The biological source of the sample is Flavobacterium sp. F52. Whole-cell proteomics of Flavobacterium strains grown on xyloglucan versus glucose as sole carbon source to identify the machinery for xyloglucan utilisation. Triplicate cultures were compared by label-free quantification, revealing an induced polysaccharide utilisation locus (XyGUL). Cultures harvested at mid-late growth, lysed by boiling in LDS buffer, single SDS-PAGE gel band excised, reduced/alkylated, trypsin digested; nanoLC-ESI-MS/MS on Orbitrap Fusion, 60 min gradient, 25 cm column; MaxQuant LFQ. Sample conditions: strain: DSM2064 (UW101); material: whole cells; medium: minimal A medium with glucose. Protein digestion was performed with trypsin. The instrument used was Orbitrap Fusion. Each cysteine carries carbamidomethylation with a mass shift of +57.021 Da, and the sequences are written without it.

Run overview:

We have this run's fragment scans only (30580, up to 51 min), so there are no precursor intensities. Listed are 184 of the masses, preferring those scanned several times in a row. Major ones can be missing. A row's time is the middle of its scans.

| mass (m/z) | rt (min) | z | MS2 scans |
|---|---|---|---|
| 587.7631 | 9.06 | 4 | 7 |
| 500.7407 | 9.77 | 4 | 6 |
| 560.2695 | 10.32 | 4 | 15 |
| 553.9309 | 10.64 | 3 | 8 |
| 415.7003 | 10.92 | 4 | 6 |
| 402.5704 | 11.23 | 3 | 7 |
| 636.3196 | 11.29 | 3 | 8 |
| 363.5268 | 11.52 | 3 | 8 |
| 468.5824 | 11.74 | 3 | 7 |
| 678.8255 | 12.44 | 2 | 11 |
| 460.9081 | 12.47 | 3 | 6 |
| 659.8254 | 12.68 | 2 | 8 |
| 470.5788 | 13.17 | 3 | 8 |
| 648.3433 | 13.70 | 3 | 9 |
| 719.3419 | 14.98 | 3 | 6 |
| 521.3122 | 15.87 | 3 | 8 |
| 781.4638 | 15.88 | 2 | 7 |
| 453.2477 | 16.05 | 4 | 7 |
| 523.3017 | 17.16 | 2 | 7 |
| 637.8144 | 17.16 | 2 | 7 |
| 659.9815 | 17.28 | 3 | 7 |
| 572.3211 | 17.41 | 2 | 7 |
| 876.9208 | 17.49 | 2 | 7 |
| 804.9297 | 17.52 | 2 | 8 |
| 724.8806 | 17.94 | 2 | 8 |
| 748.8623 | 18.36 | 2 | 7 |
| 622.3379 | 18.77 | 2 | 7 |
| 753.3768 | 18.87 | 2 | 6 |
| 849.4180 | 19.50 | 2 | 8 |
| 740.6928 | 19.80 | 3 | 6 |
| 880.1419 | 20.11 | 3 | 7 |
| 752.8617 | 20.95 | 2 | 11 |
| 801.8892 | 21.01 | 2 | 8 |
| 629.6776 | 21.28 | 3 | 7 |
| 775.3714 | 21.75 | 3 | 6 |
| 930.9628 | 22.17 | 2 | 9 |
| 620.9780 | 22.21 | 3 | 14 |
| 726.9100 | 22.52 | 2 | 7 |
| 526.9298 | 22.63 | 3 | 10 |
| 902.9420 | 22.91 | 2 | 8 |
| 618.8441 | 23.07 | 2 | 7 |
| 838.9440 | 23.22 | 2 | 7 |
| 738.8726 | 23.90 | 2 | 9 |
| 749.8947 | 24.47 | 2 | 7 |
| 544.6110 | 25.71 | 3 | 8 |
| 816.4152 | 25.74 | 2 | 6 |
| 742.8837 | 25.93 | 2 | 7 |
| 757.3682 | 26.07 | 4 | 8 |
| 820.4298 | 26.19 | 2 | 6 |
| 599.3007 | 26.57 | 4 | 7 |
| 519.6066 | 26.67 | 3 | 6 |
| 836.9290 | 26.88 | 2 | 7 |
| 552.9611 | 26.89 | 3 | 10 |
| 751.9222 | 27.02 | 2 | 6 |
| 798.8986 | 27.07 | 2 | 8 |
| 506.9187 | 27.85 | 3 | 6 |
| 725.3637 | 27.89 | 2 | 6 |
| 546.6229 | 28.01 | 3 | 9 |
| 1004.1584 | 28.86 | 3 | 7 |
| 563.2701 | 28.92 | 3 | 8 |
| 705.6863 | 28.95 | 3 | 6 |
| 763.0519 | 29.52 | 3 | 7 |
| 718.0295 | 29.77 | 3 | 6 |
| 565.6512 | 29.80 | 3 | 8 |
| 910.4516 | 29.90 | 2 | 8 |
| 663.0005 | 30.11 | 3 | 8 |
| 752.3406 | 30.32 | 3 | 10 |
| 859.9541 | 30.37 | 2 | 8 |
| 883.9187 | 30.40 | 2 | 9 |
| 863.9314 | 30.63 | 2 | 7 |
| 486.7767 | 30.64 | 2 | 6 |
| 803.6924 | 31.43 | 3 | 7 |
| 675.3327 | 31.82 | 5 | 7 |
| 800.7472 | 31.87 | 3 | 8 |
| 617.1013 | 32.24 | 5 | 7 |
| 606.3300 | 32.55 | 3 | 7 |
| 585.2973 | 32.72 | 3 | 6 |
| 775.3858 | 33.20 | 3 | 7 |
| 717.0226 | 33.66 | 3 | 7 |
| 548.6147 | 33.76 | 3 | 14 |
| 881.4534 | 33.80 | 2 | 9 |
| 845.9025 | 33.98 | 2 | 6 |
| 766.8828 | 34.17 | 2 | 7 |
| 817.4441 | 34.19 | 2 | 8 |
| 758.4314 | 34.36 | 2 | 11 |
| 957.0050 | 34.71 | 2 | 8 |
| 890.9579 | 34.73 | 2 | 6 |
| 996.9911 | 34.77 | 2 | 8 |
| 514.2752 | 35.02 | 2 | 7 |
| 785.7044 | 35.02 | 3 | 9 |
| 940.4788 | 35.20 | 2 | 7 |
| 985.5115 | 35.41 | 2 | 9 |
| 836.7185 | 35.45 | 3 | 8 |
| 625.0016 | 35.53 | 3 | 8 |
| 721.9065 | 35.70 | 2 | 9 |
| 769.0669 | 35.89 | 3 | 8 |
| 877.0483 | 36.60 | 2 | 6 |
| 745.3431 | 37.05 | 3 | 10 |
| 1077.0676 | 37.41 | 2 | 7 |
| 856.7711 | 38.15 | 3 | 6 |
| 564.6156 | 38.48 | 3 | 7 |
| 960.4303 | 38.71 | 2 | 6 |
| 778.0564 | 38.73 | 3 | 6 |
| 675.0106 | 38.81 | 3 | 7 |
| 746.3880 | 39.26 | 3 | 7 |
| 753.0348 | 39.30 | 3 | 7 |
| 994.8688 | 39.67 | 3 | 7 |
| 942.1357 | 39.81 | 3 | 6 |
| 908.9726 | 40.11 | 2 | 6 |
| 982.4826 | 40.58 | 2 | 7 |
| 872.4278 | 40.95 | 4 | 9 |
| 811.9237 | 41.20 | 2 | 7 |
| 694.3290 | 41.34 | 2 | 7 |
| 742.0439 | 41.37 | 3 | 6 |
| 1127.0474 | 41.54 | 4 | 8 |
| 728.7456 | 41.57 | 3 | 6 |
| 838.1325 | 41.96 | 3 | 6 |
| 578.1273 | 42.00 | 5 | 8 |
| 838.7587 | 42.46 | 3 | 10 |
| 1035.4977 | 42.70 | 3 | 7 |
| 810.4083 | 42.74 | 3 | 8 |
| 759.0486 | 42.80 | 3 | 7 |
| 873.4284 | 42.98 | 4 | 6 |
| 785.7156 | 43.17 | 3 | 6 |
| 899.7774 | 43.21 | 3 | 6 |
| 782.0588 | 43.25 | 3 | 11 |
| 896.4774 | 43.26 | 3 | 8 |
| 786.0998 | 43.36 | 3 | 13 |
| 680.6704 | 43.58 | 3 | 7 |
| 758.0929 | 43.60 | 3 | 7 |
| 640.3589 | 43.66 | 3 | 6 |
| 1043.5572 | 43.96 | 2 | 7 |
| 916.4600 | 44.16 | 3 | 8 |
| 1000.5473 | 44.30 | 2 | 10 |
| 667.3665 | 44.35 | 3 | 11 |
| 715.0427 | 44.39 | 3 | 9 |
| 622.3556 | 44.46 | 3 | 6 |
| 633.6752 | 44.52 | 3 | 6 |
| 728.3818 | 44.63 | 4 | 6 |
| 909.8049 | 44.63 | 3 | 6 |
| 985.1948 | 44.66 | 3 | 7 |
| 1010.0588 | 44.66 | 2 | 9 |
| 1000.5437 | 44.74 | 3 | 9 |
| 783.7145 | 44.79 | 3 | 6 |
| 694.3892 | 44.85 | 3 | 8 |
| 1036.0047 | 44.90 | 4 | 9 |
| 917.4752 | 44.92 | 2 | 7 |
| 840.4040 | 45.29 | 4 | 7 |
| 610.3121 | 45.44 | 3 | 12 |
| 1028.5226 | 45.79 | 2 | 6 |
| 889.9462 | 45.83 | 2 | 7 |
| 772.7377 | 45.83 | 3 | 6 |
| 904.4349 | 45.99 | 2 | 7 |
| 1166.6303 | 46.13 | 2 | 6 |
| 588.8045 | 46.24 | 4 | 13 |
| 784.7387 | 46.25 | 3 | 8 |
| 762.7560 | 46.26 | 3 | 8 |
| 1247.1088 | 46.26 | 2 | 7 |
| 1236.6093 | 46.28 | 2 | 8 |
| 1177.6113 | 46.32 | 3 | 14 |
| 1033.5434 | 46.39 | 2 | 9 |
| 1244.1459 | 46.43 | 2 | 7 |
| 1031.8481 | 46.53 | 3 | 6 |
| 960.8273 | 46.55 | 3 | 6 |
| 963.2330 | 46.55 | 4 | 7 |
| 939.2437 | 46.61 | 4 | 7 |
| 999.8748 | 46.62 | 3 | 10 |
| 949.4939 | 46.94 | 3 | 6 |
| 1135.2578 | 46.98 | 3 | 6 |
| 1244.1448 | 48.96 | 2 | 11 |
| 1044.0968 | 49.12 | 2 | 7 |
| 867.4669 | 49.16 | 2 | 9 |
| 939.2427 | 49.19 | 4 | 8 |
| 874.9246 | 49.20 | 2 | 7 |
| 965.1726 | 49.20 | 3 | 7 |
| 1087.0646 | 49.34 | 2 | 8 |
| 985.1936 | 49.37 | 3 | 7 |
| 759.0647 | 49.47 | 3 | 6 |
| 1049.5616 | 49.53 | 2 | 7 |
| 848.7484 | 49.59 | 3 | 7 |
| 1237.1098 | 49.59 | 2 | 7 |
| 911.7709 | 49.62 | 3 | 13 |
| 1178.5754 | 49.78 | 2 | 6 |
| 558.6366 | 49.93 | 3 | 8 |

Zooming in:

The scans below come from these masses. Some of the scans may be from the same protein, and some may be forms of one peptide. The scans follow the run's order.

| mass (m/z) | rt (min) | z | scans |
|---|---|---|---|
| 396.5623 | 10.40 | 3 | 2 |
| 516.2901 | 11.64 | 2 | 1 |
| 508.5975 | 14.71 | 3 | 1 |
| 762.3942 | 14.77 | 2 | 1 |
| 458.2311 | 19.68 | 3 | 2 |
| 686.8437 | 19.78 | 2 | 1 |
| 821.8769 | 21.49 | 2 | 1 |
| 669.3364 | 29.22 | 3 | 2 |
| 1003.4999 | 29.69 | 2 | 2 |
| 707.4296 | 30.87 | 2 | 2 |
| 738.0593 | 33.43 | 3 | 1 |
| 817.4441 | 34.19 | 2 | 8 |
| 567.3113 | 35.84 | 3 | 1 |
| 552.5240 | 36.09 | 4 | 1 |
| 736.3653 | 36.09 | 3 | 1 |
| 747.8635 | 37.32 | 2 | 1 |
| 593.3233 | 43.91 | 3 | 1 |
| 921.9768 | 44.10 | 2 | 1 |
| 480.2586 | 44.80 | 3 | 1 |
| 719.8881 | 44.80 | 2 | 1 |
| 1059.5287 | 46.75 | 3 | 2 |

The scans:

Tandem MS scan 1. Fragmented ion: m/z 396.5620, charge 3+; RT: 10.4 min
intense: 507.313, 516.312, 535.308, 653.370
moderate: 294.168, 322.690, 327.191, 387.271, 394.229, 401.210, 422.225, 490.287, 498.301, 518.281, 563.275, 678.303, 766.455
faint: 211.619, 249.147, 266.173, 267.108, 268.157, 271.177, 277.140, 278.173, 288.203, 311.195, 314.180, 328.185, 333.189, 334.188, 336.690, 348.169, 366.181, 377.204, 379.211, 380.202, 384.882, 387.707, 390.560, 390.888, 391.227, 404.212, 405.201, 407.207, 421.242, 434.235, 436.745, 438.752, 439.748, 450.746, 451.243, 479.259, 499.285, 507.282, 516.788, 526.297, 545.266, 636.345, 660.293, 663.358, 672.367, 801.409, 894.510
Peptide call: RHQLHEVIR, firm
From: starch synthase (glgA_2, A0A1G5CD06, Flavobacterium anhuiense)
Annotation:
288.20,y2
387.27,y3
516.31,y4
653.37,y5
327.19,y5²⁺
766.46,y6
894.51,y7
294.17,b2
422.23,b3
211.62,b3²⁺
535.31,b4
268.16,b4²⁺
672.37,b5
336.69,b5²⁺
801.41,b6
401.21,b6²⁺
450.75,b7²⁺
507.28,b8²⁺
271.18,y2-NH3
498.30,y4-H2O
499.29,y4-NH3
636.35,y5-NH3
438.75,y7-H2O²⁺
277.14,b2-NH3
404.21,b3-H2O
405.20,b3-NH3
518.28,b4-NH3
266.17,a2
394.23,a3
507.31,a4
390.56,precursor-H2O³⁺
390.89,precursor-NH3³⁺
267.11,internal HE
379.21,internal HQL
479.26,internal LHEV

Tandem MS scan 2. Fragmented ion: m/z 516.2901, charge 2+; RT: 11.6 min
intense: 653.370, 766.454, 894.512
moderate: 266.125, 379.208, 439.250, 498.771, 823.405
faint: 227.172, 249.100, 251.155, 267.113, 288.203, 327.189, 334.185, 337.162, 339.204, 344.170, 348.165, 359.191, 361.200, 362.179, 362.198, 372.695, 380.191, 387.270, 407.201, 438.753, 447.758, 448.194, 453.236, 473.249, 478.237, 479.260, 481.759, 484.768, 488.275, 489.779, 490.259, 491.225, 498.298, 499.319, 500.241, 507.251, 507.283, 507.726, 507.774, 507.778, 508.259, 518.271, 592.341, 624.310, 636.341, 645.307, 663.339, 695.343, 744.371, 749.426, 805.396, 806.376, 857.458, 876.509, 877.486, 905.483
Relative to scan 1, the neutral mass is about 156.10 Da lighter. Recurring here: scan 1's y2, y3, y5, y5²⁺, y6 and y7. Moved by the same mass, divided by the ion's charge: that scan's b3 to 266.13 (b2 here), b4 to 379.21 (b3 here), b6 to 645.31 (b5 here), b7²⁺ to 372.70 (b6²⁺ here).
Peptide call: HQLHEVIR, firm
From: starch synthase (glgA_2, A0A1G5CD06, Flavobacterium anhuiense)
Annotation:
288.20,y2
387.27,y3
653.37,y5
327.19,y5²⁺
766.45,y6
894.51,y7
447.76,y7²⁺
266.13,b2
379.21,b3
645.31,b5
744.37,b6
372.70,b6²⁺
857.46,b7
498.30,y4-H2O
636.34,y5-NH3
749.43,y6-NH3
876.51,y7-H2O
877.49,y7-NH3
438.75,y7-H2O²⁺
439.25,y7-NH3²⁺
249.10,b2-NH3
361.20,b3-H2O
362.18,b3-NH3
507.28,precursor-H2O²⁺
507.78,precursor-NH3²⁺
380.19,internal LHE
479.26,internal LHEV

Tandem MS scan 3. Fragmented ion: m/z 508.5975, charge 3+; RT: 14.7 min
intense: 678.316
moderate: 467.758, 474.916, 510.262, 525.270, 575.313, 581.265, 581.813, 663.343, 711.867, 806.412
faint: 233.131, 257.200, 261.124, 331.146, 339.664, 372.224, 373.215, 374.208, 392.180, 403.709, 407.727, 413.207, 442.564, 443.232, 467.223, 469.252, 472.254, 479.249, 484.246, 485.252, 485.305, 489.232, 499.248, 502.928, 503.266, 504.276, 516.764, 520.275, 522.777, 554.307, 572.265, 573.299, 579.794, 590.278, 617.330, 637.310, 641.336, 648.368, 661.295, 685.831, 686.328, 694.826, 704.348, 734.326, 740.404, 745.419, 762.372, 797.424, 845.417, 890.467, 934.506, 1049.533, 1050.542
Peptide call: TPYLDKKPNYER, firm
From: Putative permease (NU08_3796, A0A444VUR6, Flavobacterium anhuiense)
Annotation:
467.22,y3
581.27,y4
678.32,y5
339.66,y5²⁺
806.41,y6
403.71,y6²⁺
934.51,y7
467.76,y7²⁺
1049.53,y8
525.27,y8²⁺
581.81,y9²⁺
663.34,y10²⁺
442.56,y10³⁺
711.87,y11²⁺
474.92,y11³⁺
590.28,b5
661.30,y5-NH3
331.15,y5-NH3²⁺
573.30,y9-NH3²⁺
572.27,b5-H2O
520.28,b9-H2O²⁺
261.12,internal PY
372.22,internal DKK
374.21,internal PYL
392.18,internal YLD
485.31,internal LDKK
489.23,internal PYLD
617.33,internal PYLDK
745.42,internal PYLDKK
1050.54,y8 iso1

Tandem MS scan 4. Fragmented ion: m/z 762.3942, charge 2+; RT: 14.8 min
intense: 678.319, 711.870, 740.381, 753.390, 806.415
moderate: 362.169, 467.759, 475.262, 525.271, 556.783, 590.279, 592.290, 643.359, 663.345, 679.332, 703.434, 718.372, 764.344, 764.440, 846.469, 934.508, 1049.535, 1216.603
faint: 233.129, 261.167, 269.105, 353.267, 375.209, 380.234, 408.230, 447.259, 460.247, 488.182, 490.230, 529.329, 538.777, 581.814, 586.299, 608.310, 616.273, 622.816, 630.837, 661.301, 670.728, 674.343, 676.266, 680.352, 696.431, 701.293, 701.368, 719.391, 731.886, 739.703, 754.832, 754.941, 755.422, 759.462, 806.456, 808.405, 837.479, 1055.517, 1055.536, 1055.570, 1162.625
Same neutral mass as scan 3, at another charge and at about the same time. Shared peaks include that scan's y6, y7, y7²⁺, y8, y8²⁺, y9²⁺, y10²⁺ and y11²⁺.
Peptide call: TPYLDKKPNYER, firm
From: Putative permease (NU08_3796, A0A444VUR6, Flavobacterium anhuiense)
Annotation:
678.32,y5
806.42,y6
934.51,y7
467.76,y7²⁺
1049.54,y8
525.27,y8²⁺
1162.63,y9
581.81,y9²⁺
663.35,y10²⁺
711.87,y11²⁺
362.17,b3
590.28,b5
718.37,b6
846.47,b7
661.30,y5-NH3
753.39,precursor-H2O²⁺

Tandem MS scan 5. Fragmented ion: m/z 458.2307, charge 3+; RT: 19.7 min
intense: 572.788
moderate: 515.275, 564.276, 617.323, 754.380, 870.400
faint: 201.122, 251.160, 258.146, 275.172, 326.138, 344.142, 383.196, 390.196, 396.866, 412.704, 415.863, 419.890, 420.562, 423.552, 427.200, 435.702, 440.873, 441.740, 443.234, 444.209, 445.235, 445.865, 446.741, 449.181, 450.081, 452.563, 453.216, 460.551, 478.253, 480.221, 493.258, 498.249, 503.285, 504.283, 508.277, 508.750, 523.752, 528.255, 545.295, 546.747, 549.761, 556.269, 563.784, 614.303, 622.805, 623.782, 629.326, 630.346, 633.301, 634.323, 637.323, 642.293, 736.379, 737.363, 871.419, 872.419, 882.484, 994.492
Peptide call: DLDFKHNLDQK, firm
Annotation:
275.17,y2
390.20,y3
503.29,y4
617.32,y5
754.38,y6
882.48,y7
441.74,y7²⁺
515.28,y8²⁺
572.79,y9²⁺
629.33,y10²⁺
419.89,y10³⁺
344.14,b3
870.40,b7
435.70,b7²⁺
549.76,b9²⁺
258.15,y2-NH3
736.38,y6-H2O
737.36,y6-NH3
563.78,y9-H2O²⁺
564.28,y9-NH3²⁺
326.14,b3-H2O
201.12,a2
528.26,internal DFKH

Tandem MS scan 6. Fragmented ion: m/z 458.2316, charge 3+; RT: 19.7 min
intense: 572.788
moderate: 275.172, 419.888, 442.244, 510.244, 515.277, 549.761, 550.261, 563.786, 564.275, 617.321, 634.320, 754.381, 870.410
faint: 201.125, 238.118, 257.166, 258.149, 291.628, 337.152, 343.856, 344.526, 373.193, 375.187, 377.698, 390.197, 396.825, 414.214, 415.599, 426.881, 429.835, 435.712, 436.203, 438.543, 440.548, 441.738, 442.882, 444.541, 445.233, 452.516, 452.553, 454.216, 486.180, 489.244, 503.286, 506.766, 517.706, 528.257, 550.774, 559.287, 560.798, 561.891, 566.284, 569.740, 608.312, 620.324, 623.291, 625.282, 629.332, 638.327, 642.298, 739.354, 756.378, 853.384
Same precursor as scan 5 and at about the same time. The peaks in common include that scan's y4, y5, y6, y7²⁺, y8²⁺, y9²⁺, y10²⁺ and y10³⁺.
Peptide call: DLDFKHNLDQK, firm
Annotation:
275.17,y2
390.20,y3
503.29,y4
617.32,y5
754.38,y6
377.70,y6²⁺
441.74,y7²⁺
515.28,y8²⁺
343.86,y8³⁺
572.79,y9²⁺
629.33,y10²⁺
419.89,y10³⁺
756.38,b6
870.41,b7
435.71,b7²⁺
549.76,b9²⁺
258.15,y2-NH3
506.77,y8-NH3²⁺
563.79,y9-H2O²⁺
564.28,y9-NH3²⁺
620.32,y10-H2O²⁺
739.35,b6-NH3
853.38,b7-NH3
201.13,a2
452.55,precursor-NH3³⁺
528.26,internal DFKH
550.26,b9²⁺ iso1

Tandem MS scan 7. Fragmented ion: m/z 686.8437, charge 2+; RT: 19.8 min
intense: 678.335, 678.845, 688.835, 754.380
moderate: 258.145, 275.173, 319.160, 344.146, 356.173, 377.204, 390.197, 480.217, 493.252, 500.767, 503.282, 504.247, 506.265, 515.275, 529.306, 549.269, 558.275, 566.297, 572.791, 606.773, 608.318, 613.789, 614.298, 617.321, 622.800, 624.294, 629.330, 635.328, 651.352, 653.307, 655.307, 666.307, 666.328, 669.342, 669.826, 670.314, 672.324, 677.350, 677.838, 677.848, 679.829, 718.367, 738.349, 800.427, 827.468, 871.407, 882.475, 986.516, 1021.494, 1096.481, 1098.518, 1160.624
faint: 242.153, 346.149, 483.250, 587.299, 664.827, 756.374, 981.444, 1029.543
The same neutral mass as scan 6, in a different charge state and at about the same time. Recurring here: that scan's y2, y3, y4, y5, y6, y8²⁺, y9²⁺ and y10²⁺.
Peptide call: DLDFKHNLDQK, firm
Annotation:
275.17,y2
390.20,y3
503.28,y4
617.32,y5
754.38,y6
882.48,y7
1029.54,y8
515.28,y8²⁺
572.79,y9²⁺
629.33,y10²⁺
344.15,b3
756.37,b6
1098.52,b9
613.79,b10²⁺
258.15,y2-NH3
506.27,y8-H2O²⁺
738.35,b6-H2O
483.25,b8-H2O²⁺
677.84,precursor-H2O²⁺
678.34,precursor-NH3²⁺
480.22,internal HNLD

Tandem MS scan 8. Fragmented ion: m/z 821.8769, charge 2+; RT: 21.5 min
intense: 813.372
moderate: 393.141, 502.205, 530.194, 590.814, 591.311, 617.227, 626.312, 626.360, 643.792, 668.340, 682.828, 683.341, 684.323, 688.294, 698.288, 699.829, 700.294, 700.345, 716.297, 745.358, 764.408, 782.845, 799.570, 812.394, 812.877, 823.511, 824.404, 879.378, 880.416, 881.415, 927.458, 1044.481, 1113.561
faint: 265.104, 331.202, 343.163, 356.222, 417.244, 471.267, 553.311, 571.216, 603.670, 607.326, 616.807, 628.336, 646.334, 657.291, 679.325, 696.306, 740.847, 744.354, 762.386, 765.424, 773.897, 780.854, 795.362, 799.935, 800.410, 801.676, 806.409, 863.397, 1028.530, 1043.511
Peptide call: YDNHSVYASQFSPK, firm
Annotation:
331.20,y3
764.41,y7
927.46,y8
1113.56,y10
682.83,y12²⁺
393.14,b3
530.19,b4
617.23,b5
716.30,b6
879.38,b7
700.29,b12²⁺
616.81,y11-H2O²⁺
698.29,b6-H2O
502.21,a4
812.88,precursor-H2O²⁺
813.37,precursor-NH3²⁺

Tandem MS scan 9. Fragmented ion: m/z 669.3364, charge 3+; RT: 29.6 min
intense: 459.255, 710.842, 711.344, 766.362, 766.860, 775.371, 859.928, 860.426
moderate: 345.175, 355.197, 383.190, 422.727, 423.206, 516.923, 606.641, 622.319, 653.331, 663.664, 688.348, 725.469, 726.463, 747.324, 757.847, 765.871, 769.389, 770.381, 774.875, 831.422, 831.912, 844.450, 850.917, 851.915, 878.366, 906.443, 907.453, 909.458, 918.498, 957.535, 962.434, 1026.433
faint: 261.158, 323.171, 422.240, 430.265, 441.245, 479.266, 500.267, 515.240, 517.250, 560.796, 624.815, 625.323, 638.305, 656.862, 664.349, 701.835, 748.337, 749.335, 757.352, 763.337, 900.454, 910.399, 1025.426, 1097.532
Peptide call: STVGLQN(deam)GQTIHFYPTNK, firm
From: Putative permease (NU08_3796, A0A444VUR6, Flavobacterium anhuiense)
Annotation:
261.16,y2
459.26,y4
622.32,y5
769.39,y6
906.44,y7
560.80,y9²⁺
624.82,y10²⁺
653.33,y11²⁺
710.84,y12²⁺
774.88,y13²⁺
831.42,y14²⁺
859.93,y15²⁺
909.46,y16²⁺
606.64,y16³⁺
345.18,b4
441.25,y4-H2O
701.84,y12-H2O²⁺
766.36,y13-NH3²⁺
850.92,y15-H2O²⁺
900.45,y16-H2O²⁺
765.87,b14-NH3²⁺
663.66,precursor-NH3³⁺
711.34,y12²⁺ iso1
766.86,y13-NH3²⁺ iso1
775.37,y13²⁺ iso1
860.43,y15²⁺ iso1
907.45,y7 iso1

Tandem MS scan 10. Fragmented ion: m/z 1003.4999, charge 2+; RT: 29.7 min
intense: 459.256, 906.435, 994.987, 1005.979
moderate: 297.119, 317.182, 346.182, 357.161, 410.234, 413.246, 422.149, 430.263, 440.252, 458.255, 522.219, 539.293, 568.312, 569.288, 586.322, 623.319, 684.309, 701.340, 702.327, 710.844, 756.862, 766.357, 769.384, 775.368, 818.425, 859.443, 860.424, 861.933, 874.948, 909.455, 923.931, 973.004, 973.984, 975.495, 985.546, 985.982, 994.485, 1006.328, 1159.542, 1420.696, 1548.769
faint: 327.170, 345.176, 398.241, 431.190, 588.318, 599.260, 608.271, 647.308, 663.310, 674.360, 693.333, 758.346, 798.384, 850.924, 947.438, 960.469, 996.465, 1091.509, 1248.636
The same neutral mass as scan 9, at another charge and at about the same time. Shared peaks include scan 9's b4, y4, y6, y7, y12²⁺ and y16²⁺.
Peptide call: STVGLQN(deam)GQTIHFYPTNK, firm
From: Putative permease (NU08_3796, A0A444VUR6, Flavobacterium anhuiense)
Annotation:
459.26,y4
769.38,y6
906.44,y7
1248.64,y10
1420.70,y12
710.84,y12²⁺
1548.77,y13
909.46,y16²⁺
345.18,b4
458.26,b5
586.32,b6
701.34,b7
702.33,y12-NH3²⁺
766.36,y13-NH3²⁺
850.92,y15-H2O²⁺
327.17,b4-H2O
440.25,b5-H2O
568.31,b6-H2O
569.29,b6-NH3
684.31,b7-NH3
317.18,a4
430.26,a5
994.49,precursor-H2O²⁺
994.99,precursor-NH3²⁺
398.24,internal VGLQ

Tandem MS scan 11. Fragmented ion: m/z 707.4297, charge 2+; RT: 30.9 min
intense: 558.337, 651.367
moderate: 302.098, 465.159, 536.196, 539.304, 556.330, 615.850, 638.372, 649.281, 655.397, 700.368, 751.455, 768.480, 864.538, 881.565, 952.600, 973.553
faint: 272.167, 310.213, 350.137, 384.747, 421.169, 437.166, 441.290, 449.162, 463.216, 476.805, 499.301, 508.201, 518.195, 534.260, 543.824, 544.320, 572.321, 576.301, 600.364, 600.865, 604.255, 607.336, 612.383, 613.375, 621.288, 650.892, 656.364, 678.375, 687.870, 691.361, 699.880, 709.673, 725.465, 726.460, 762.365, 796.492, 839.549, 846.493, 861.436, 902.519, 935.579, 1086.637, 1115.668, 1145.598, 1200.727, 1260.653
Peptide call: ITIIAGARPNFIK, good
Annotation:
902.52,y8
973.55,y9
1086.64,y10
543.82,y10²⁺
600.36,y11²⁺
650.89,y12²⁺
796.49,b8
310.21,b3-H2O
600.87,y11²⁺ iso1

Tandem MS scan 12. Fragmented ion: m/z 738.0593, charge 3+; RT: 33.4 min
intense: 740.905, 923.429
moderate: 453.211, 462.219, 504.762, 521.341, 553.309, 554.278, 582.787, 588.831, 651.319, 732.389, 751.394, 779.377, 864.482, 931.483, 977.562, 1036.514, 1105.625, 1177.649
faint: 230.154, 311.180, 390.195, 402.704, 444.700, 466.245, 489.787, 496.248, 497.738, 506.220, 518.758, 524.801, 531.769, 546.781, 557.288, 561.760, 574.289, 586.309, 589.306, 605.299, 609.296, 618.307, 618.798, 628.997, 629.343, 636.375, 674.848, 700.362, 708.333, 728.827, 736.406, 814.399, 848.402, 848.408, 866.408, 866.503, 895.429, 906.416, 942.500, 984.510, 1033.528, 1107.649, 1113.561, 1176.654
Peptide call: GGTIHNAQSGIAGALLDDKFVK, firm
Annotation:
521.34,y4
636.38,y5
751.39,y6
864.48,y7
977.56,y8
524.80,y9²⁺
1105.63,y10
553.31,y10²⁺
1176.65,y11
588.83,y11²⁺
942.50,y18²⁺
466.25,b5
651.32,b7
779.38,b8
390.20,b8²⁺
866.41,b9
923.43,b10
462.22,b10²⁺
1036.51,b11
518.76,b11²⁺
554.28,b12²⁺
582.79,b13²⁺
618.31,b14²⁺
674.85,b15²⁺
1033.53,b21²⁺
848.40,b9-H2O
906.42,b10-NH3
453.21,b10-H2O²⁺
609.30,b14-H2O²⁺
895.43,a10
732.39,precursor-NH3³⁺
506.22,internal DDKF
1177.65,y11 iso1

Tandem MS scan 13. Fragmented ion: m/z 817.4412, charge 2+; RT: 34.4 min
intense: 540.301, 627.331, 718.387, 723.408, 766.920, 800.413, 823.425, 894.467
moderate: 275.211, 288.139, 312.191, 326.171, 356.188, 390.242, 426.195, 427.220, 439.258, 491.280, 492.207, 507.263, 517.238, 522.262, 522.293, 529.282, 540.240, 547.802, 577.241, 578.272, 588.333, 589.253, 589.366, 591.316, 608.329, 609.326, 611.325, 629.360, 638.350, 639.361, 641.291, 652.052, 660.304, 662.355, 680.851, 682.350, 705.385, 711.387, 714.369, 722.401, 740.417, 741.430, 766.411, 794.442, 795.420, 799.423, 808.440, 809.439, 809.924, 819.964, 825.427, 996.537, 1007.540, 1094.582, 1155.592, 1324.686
Peptide call: TPIDLSIAGGAFTDKK, firm
Annotation:
275.21,y2
390.24,y3
491.28,y4
638.35,y5
766.41,y7
823.43,y8
894.47,y9
1007.54,y10
1094.58,y11
547.80,y11²⁺
718.39,y14²⁺
766.92,y15²⁺
312.19,b3
427.22,b4
540.30,b5
627.33,b6
740.42,b7
996.54,b11
522.29,b5-H2O
609.33,b6-H2O
722.40,b7-H2O
808.44,precursor-H2O²⁺
326.17,internal PID
439.26,internal PIDL

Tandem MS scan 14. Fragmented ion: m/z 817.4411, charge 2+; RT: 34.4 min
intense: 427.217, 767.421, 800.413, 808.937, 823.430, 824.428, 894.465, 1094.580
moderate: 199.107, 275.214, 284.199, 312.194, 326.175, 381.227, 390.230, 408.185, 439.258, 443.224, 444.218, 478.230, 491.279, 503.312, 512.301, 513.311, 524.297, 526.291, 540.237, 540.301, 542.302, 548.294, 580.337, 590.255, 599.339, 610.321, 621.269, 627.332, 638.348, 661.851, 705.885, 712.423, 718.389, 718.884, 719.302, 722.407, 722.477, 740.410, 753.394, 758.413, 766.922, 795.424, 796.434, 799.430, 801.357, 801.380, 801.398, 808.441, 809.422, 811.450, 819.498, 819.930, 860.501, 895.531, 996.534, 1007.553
The same precursor as scan 13 and at about the same time. The peaks in common include scan 13's y4, y5, y8, y9, y10, y11, y14²⁺ and y15²⁺.
Peptide call: TPIDLSIAGGAFTDKK, firm
Annotation:
390.23,y3
491.28,y4
638.35,y5
823.43,y8
894.47,y9
1007.55,y10
1094.58,y11
661.85,y13²⁺
718.39,y14²⁺
766.92,y15²⁺
199.11,b2
312.19,b3
427.22,b4
540.30,b5
627.33,b6
740.41,b7
811.45,b8
996.53,b11
758.41,y15-NH3²⁺
722.41,b7-H2O
284.20,a3
599.34,a6
712.42,a7
808.44,precursor-H2O²⁺
808.94,precursor-NH3²⁺
718.88,y14²⁺ iso1
767.42,y15²⁺ iso1
824.43,y8 iso1

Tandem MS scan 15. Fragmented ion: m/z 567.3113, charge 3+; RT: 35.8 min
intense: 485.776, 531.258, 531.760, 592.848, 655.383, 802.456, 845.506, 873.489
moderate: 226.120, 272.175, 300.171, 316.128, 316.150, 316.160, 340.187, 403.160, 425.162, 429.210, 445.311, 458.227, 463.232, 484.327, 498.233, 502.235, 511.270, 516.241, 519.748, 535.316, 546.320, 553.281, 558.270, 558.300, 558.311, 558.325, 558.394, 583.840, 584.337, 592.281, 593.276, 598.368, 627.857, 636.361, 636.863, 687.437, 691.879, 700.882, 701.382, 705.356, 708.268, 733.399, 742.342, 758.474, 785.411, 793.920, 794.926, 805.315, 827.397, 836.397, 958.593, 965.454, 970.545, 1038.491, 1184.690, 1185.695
Peptide call: IWESPELSAELGLKK, fair; IWESPELSAEIGLKK, speculative
These differ only by I and L, which have the same mass.
From: 3-ketoacyl-CoA thiolase (fadI, A0AAC9D632, Flavobacterium anhuiense)
Annotation (top candidate):
445.31,y4
558.39,y5
687.44,y6
758.47,y7
845.51,y8
958.59,y9
1184.69,y11
592.85,y11²⁺
636.36,y12²⁺
700.88,y13²⁺
793.92,y14²⁺
300.17,b2
429.21,b3
516.24,b4
742.34,b6
535.32,y10-H2O²⁺
583.84,y11-H2O²⁺
584.34,y11-NH3²⁺
627.86,y12-NH3²⁺
691.88,y13-H2O²⁺
785.41,y14-NH3²⁺
498.23,b4-H2O
272.18,a2
316.13,internal WE
340.19,internal PEL
403.16,internal WES
636.86,y12²⁺ iso1
701.38,y13²⁺ iso1
1185.70,y11 iso1
Probable co-eluting peptide: YPAFGNLVPR, charge 2, m/z 567.31; its peaks: y5 598.37, y6 655.38, y7 802.46, y8 873.49, y9 970.55

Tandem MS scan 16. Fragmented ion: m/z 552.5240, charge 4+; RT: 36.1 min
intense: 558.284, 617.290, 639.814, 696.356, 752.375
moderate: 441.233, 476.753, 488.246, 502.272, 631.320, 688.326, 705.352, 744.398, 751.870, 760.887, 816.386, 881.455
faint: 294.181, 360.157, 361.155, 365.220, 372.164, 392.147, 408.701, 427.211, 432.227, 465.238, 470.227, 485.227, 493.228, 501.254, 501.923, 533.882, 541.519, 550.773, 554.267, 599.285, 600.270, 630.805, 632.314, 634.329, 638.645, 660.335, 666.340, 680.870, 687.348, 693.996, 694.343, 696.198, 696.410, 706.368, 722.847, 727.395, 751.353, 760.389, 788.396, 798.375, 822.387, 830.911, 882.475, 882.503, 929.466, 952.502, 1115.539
Peptide call: KPFDEAQLYYAHIEHAFK, firm
Annotation:
294.18,y2
365.22,y3
502.27,y4
631.32,y5
744.40,y6
881.46,y7
441.23,y7²⁺
952.50,y8
476.75,y8²⁺
558.28,y9²⁺
639.81,y10²⁺
696.36,y11²⁺
760.39,y12²⁺
488.25,b4
617.29,b5
688.33,b6
816.39,b7
408.70,b7²⁺
929.47,b8
465.24,b8²⁺
638.65,b16³⁺
432.23,y7-H2O²⁺
630.81,y10-H2O²⁺
687.35,y11-H2O²⁺
751.87,y12-NH3²⁺
599.29,b5-H2O
600.27,b5-NH3
798.38,b7-H2O
660.34,a6
788.40,a7
372.16,internal YAH
392.15,internal FDE
752.38,y12-NH3²⁺ iso1
760.89,y12²⁺ iso1

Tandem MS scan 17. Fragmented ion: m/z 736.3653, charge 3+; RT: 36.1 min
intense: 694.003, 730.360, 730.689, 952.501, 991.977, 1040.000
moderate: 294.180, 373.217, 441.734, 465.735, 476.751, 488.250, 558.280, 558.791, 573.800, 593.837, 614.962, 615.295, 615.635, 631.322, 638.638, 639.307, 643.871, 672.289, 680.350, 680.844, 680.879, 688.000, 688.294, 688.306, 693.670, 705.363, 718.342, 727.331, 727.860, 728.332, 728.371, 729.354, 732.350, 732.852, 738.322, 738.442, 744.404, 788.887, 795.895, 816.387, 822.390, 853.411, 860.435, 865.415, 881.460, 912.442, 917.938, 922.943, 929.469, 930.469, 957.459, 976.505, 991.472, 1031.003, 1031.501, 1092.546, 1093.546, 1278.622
The same neutral mass as scan 16, in a different charge state and at about the same time. Recurring here: that scan's b8, y2, y5, y6, y7, y8, y8²⁺ and y9²⁺.
Peptide call: KPFDEAQLYYAHIEHAFK, firm
Annotation:
294.18,y2
631.32,y5
744.40,y6
881.46,y7
952.50,y8
476.75,y8²⁺
558.28,y9²⁺
1278.62,y10
795.90,y13²⁺
860.44,y14²⁺
917.94,y15²⁺
991.47,y16²⁺
1040.00,y17²⁺
693.67,y17³⁺
373.22,b3
488.25,b4
816.39,b7
929.47,b8
1092.55,b9
732.35,b12²⁺
788.89,b13²⁺
853.41,b14²⁺
957.46,b16²⁺
1031.00,b17²⁺
912.44,b8-NH3
730.36,precursor-H2O³⁺
730.69,precursor-NH3³⁺
688.29,internal PFDEAQ
694.00,y17³⁺ iso1
930.47,b8 iso1
1031.50,b17²⁺ iso1
1093.55,b9 iso1

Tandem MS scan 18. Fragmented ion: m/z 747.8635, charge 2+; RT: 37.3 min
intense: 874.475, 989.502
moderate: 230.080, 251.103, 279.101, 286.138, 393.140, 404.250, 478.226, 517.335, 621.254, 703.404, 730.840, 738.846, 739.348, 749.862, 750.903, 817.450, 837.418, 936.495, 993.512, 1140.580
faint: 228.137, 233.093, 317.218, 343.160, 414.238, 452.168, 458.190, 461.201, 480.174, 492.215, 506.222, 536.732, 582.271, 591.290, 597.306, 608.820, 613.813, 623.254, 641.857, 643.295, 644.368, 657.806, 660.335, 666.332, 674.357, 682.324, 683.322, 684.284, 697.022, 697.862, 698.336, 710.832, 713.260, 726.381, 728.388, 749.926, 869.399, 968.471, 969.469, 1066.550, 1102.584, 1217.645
Peptide call: YDNLDGNWISGIK, firm
From: Putative permease (NU08_3796, A0A444VUR6, Flavobacterium anhuiense)
Annotation:
317.22,y3
404.25,y4
517.34,y5
703.40,y6
817.45,y7
874.48,y8
989.50,y9
1102.58,y10
608.82,y11²⁺
666.33,y12²⁺
279.10,b2
393.14,b3
506.22,b4
621.25,b5
251.10,a2
478.23,a4
739.35,precursor-NH3²⁺
286.14,internal LDG
343.16,internal DNL
458.19,internal DNLD

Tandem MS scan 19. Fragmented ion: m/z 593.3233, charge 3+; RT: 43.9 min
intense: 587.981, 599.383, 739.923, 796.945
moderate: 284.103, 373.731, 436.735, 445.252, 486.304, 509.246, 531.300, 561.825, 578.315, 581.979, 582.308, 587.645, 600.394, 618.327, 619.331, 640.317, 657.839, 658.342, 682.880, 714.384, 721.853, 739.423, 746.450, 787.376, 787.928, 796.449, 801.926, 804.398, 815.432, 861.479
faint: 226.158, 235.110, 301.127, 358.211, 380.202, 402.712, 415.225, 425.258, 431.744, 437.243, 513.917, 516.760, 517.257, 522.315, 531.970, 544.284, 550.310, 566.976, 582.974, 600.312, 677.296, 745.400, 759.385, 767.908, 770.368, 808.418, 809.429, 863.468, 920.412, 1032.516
Peptide call: WNIKDFIDFIKNPK, firm
From: Putative permease (NU08_3796, A0A444VUR6, Flavobacterium anhuiense)
Annotation:
358.21,y3
486.30,y4
599.38,y5
746.45,y6
373.73,y6²⁺
861.48,y7
682.88,y11²⁺
739.42,y12²⁺
796.45,y13²⁺
531.30,y13³⁺
301.13,b2
804.40,b6
402.71,b6²⁺
1032.52,b8
516.76,b8²⁺
767.91,b12²⁺
787.93,y13-NH3²⁺
284.10,b2-NH3
640.32,b5-NH3
787.38,b6-NH3
759.39,b12-NH3²⁺
587.65,precursor-NH3³⁺
517.26,b8²⁺ iso1
587.98,precursor-NH3³⁺ iso1

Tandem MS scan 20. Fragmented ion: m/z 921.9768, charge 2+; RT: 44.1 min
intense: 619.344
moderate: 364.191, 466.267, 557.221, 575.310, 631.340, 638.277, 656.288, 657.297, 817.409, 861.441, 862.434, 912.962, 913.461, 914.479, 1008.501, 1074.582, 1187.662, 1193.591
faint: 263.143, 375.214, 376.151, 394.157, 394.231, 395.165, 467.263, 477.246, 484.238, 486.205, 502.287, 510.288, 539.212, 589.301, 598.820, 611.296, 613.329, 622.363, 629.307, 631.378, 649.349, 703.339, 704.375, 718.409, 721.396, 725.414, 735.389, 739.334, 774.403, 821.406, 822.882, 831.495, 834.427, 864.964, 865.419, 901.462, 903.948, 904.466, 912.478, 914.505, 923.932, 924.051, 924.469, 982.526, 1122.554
Peptide call: YETYVINELVPFIDK, firm
Annotation:
619.34,y5
718.41,y6
831.50,y7
1074.58,y9
1187.66,y10
394.16,b3
557.22,b4
656.29,b5
376.15,b3-H2O
539.21,b4-H2O
638.28,b5-H2O
912.96,precursor-H2O²⁺
913.46,precursor-NH3²⁺
Probable co-eluting peptide: LSLSTFANFSAQETLGR, charge 2, m/z 921.47; its peaks: b5 502.29, y5 575.31, b6 649.35, y7 774.40, b8 834.43, y8 861.44, y9 1008.50, y10 1122.55, y11 1193.59

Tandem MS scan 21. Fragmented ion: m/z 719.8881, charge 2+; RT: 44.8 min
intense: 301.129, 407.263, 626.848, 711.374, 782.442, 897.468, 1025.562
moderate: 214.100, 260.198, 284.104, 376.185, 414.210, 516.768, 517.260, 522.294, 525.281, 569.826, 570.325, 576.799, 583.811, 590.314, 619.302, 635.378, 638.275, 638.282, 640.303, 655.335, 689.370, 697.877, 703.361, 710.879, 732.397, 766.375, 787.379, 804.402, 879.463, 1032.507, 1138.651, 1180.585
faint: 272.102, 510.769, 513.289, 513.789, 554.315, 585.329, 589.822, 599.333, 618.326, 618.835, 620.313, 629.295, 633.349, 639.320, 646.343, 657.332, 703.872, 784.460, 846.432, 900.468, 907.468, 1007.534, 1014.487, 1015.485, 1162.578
Relative to scan 19, this peptide measures about 339.19 Da lighter. Recurring here: scan 19's b2, b6, b8 and b8²⁺. Shifted by that mass, divided by the ion's charge: that scan's y5 to 260.20 (y2 here), y6 to 407.26 (y3 here), y7 to 522.29 (y4 here), y11²⁺ to 513.29 (y8²⁺ here), y12²⁺ to 569.83 (y9²⁺ here).
Peptide call: WNIKDFIDFIK, firm
From: Putative permease (NU08_3796, A0A444VUR6, Flavobacterium anhuiense)
Annotation:
260.20,y2
407.26,y3
522.29,y4
635.38,y5
782.44,y6
897.47,y7
1025.56,y8
513.29,y8²⁺
1138.65,y9
569.83,y9²⁺
626.85,y10²⁺
301.13,b2
414.21,b3
657.33,b5
804.40,b6
1032.51,b8
516.77,b8²⁺
879.46,y7-H2O
618.33,y10-NH3²⁺
284.10,b2-NH3
525.28,b4-NH3
639.32,b5-H2O
640.30,b5-NH3
787.38,b6-NH3
900.47,b7-NH3
1014.49,b8-H2O
1015.49,b8-NH3
710.88,precursor-H2O²⁺
711.37,precursor-NH3²⁺
376.19,internal DFI
570.33,y9²⁺ iso1

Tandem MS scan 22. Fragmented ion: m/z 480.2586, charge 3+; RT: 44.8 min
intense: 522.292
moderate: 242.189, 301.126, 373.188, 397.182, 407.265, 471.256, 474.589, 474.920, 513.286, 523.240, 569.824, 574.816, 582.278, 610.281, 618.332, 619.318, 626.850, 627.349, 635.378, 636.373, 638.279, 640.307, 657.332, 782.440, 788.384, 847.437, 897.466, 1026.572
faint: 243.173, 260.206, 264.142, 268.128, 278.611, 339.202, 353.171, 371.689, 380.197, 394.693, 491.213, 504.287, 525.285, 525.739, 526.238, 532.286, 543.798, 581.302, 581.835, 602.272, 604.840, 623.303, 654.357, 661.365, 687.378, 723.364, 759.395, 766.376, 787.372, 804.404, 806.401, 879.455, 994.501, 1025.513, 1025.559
Same neutral mass as scan 21, in a different charge state and at about the same time. The peaks in common include scan 21's y4, y5, y6, y7, y8, y8²⁺, y9²⁺ and y10²⁺.
Peptide call: WNIKDFIDFIK, firm
From: Putative permease (NU08_3796, A0A444VUR6, Flavobacterium anhuiense)
Annotation:
407.27,y3
522.29,y4
635.38,y5
782.44,y6
897.47,y7
1025.56,y8
513.29,y8²⁺
569.82,y9²⁺
626.85,y10²⁺
301.13,b2
657.33,b5
804.40,b6
243.17,y2-NH3
504.29,y4-H2O
879.46,y7-H2O
618.33,y10-NH3²⁺
397.18,b3-NH3
525.29,b4-NH3
640.31,b5-NH3
787.37,b6-NH3
474.59,precursor-NH3³⁺
471.26,internal NIKD
491.21,internal DFID
474.92,precursor-NH3³⁺ iso1
627.35,y10²⁺ iso1

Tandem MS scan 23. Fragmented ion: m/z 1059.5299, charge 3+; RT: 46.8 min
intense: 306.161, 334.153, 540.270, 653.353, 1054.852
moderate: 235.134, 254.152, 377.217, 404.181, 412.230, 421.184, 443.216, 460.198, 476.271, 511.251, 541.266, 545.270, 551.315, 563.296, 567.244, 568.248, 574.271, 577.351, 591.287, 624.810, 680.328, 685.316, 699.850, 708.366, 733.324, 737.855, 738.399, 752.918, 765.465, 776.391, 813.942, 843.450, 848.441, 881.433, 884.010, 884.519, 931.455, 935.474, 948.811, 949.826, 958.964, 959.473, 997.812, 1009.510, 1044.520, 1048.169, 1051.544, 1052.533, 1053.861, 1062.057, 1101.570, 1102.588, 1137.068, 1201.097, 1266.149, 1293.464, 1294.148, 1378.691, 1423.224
Peptide call: WFSGIGQEAIAVGVTSVLDDSEYVLPMHR, good
Annotation:
443.22,y3
540.27,y4
653.35,y5
1044.52,y8
737.86,y12²⁺
881.43,y15²⁺
959.47,y17²⁺
1201.10,y22²⁺
1378.69,y26²⁺
334.15,b2
421.18,b3
591.29,b5
460.20,b4-H2O
306.16,a2
563.30,a5
1053.86,precursor-NH3³⁺

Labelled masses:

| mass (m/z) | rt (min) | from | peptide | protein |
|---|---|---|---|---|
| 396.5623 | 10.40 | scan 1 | RHQLHEVIR | starch synthase (A0A1G5CD06) |
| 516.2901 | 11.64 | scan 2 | HQLHEVIR | starch synthase (A0A1G5CD06) |
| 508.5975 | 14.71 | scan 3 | TPYLDKKPNYER | Putative permease (A0A444VUR6) |
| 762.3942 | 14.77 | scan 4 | TPYLDKKPNYER | Putative permease (A0A444VUR6) |
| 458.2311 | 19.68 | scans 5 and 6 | DLDFKHNLDQK | - |
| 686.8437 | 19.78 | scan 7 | DLDFKHNLDQK | - |
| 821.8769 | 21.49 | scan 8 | YDNHSVYASQFSPK | - |
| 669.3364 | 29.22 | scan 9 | STVGLQN(deam)GQTIHFYPTNK | Putative permease (A0A444VUR6) |
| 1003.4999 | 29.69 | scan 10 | STVGLQN(deam)GQTIHFYPTNK | Putative permease (A0A444VUR6) |
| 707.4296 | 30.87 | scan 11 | ITIIAGARPNFIK | - |
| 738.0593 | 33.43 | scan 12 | GGTIHNAQSGIAGALLDDKFVK | - |
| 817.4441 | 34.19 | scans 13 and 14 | TPIDLSIAGGAFTDKK | - |
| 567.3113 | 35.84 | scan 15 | IWESPELSAELGLKK (I or L uncertain) | fadI |
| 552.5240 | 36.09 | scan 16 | KPFDEAQLYYAHIEHAFK | - |
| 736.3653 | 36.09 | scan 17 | KPFDEAQLYYAHIEHAFK | - |
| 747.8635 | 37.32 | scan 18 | YDNLDGNWISGIK | Putative permease (A0A444VUR6) |
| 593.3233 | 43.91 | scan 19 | WNIKDFIDFIKNPK | Putative permease (A0A444VUR6) |
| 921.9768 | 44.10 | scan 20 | YETYVINELVPFIDK | - |
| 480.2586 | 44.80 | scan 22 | WNIKDFIDFIK | Putative permease (A0A444VUR6) |
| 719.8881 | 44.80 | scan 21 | WNIKDFIDFIK | Putative permease (A0A444VUR6) |
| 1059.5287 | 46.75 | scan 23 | WFSGIGQEAIAVGVTSVLDDSEYVLPMHR | - |

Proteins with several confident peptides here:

- Scans 1 and 2: 2 peptides of starch synthase (glgA_2, A0A1G5CD06, Flavobacterium anhuiense). These scans cover residues 54-62 of its 268 residues.
- Scans 3, 4, 9, 10, 18, 19, 21 and 22: 5 peptides of Putative permease (NU08_3796, A0A444VUR6, Flavobacterium anhuiense). These scans cover residues 362-373, 536-548 and 787-818 of its 1092 residues.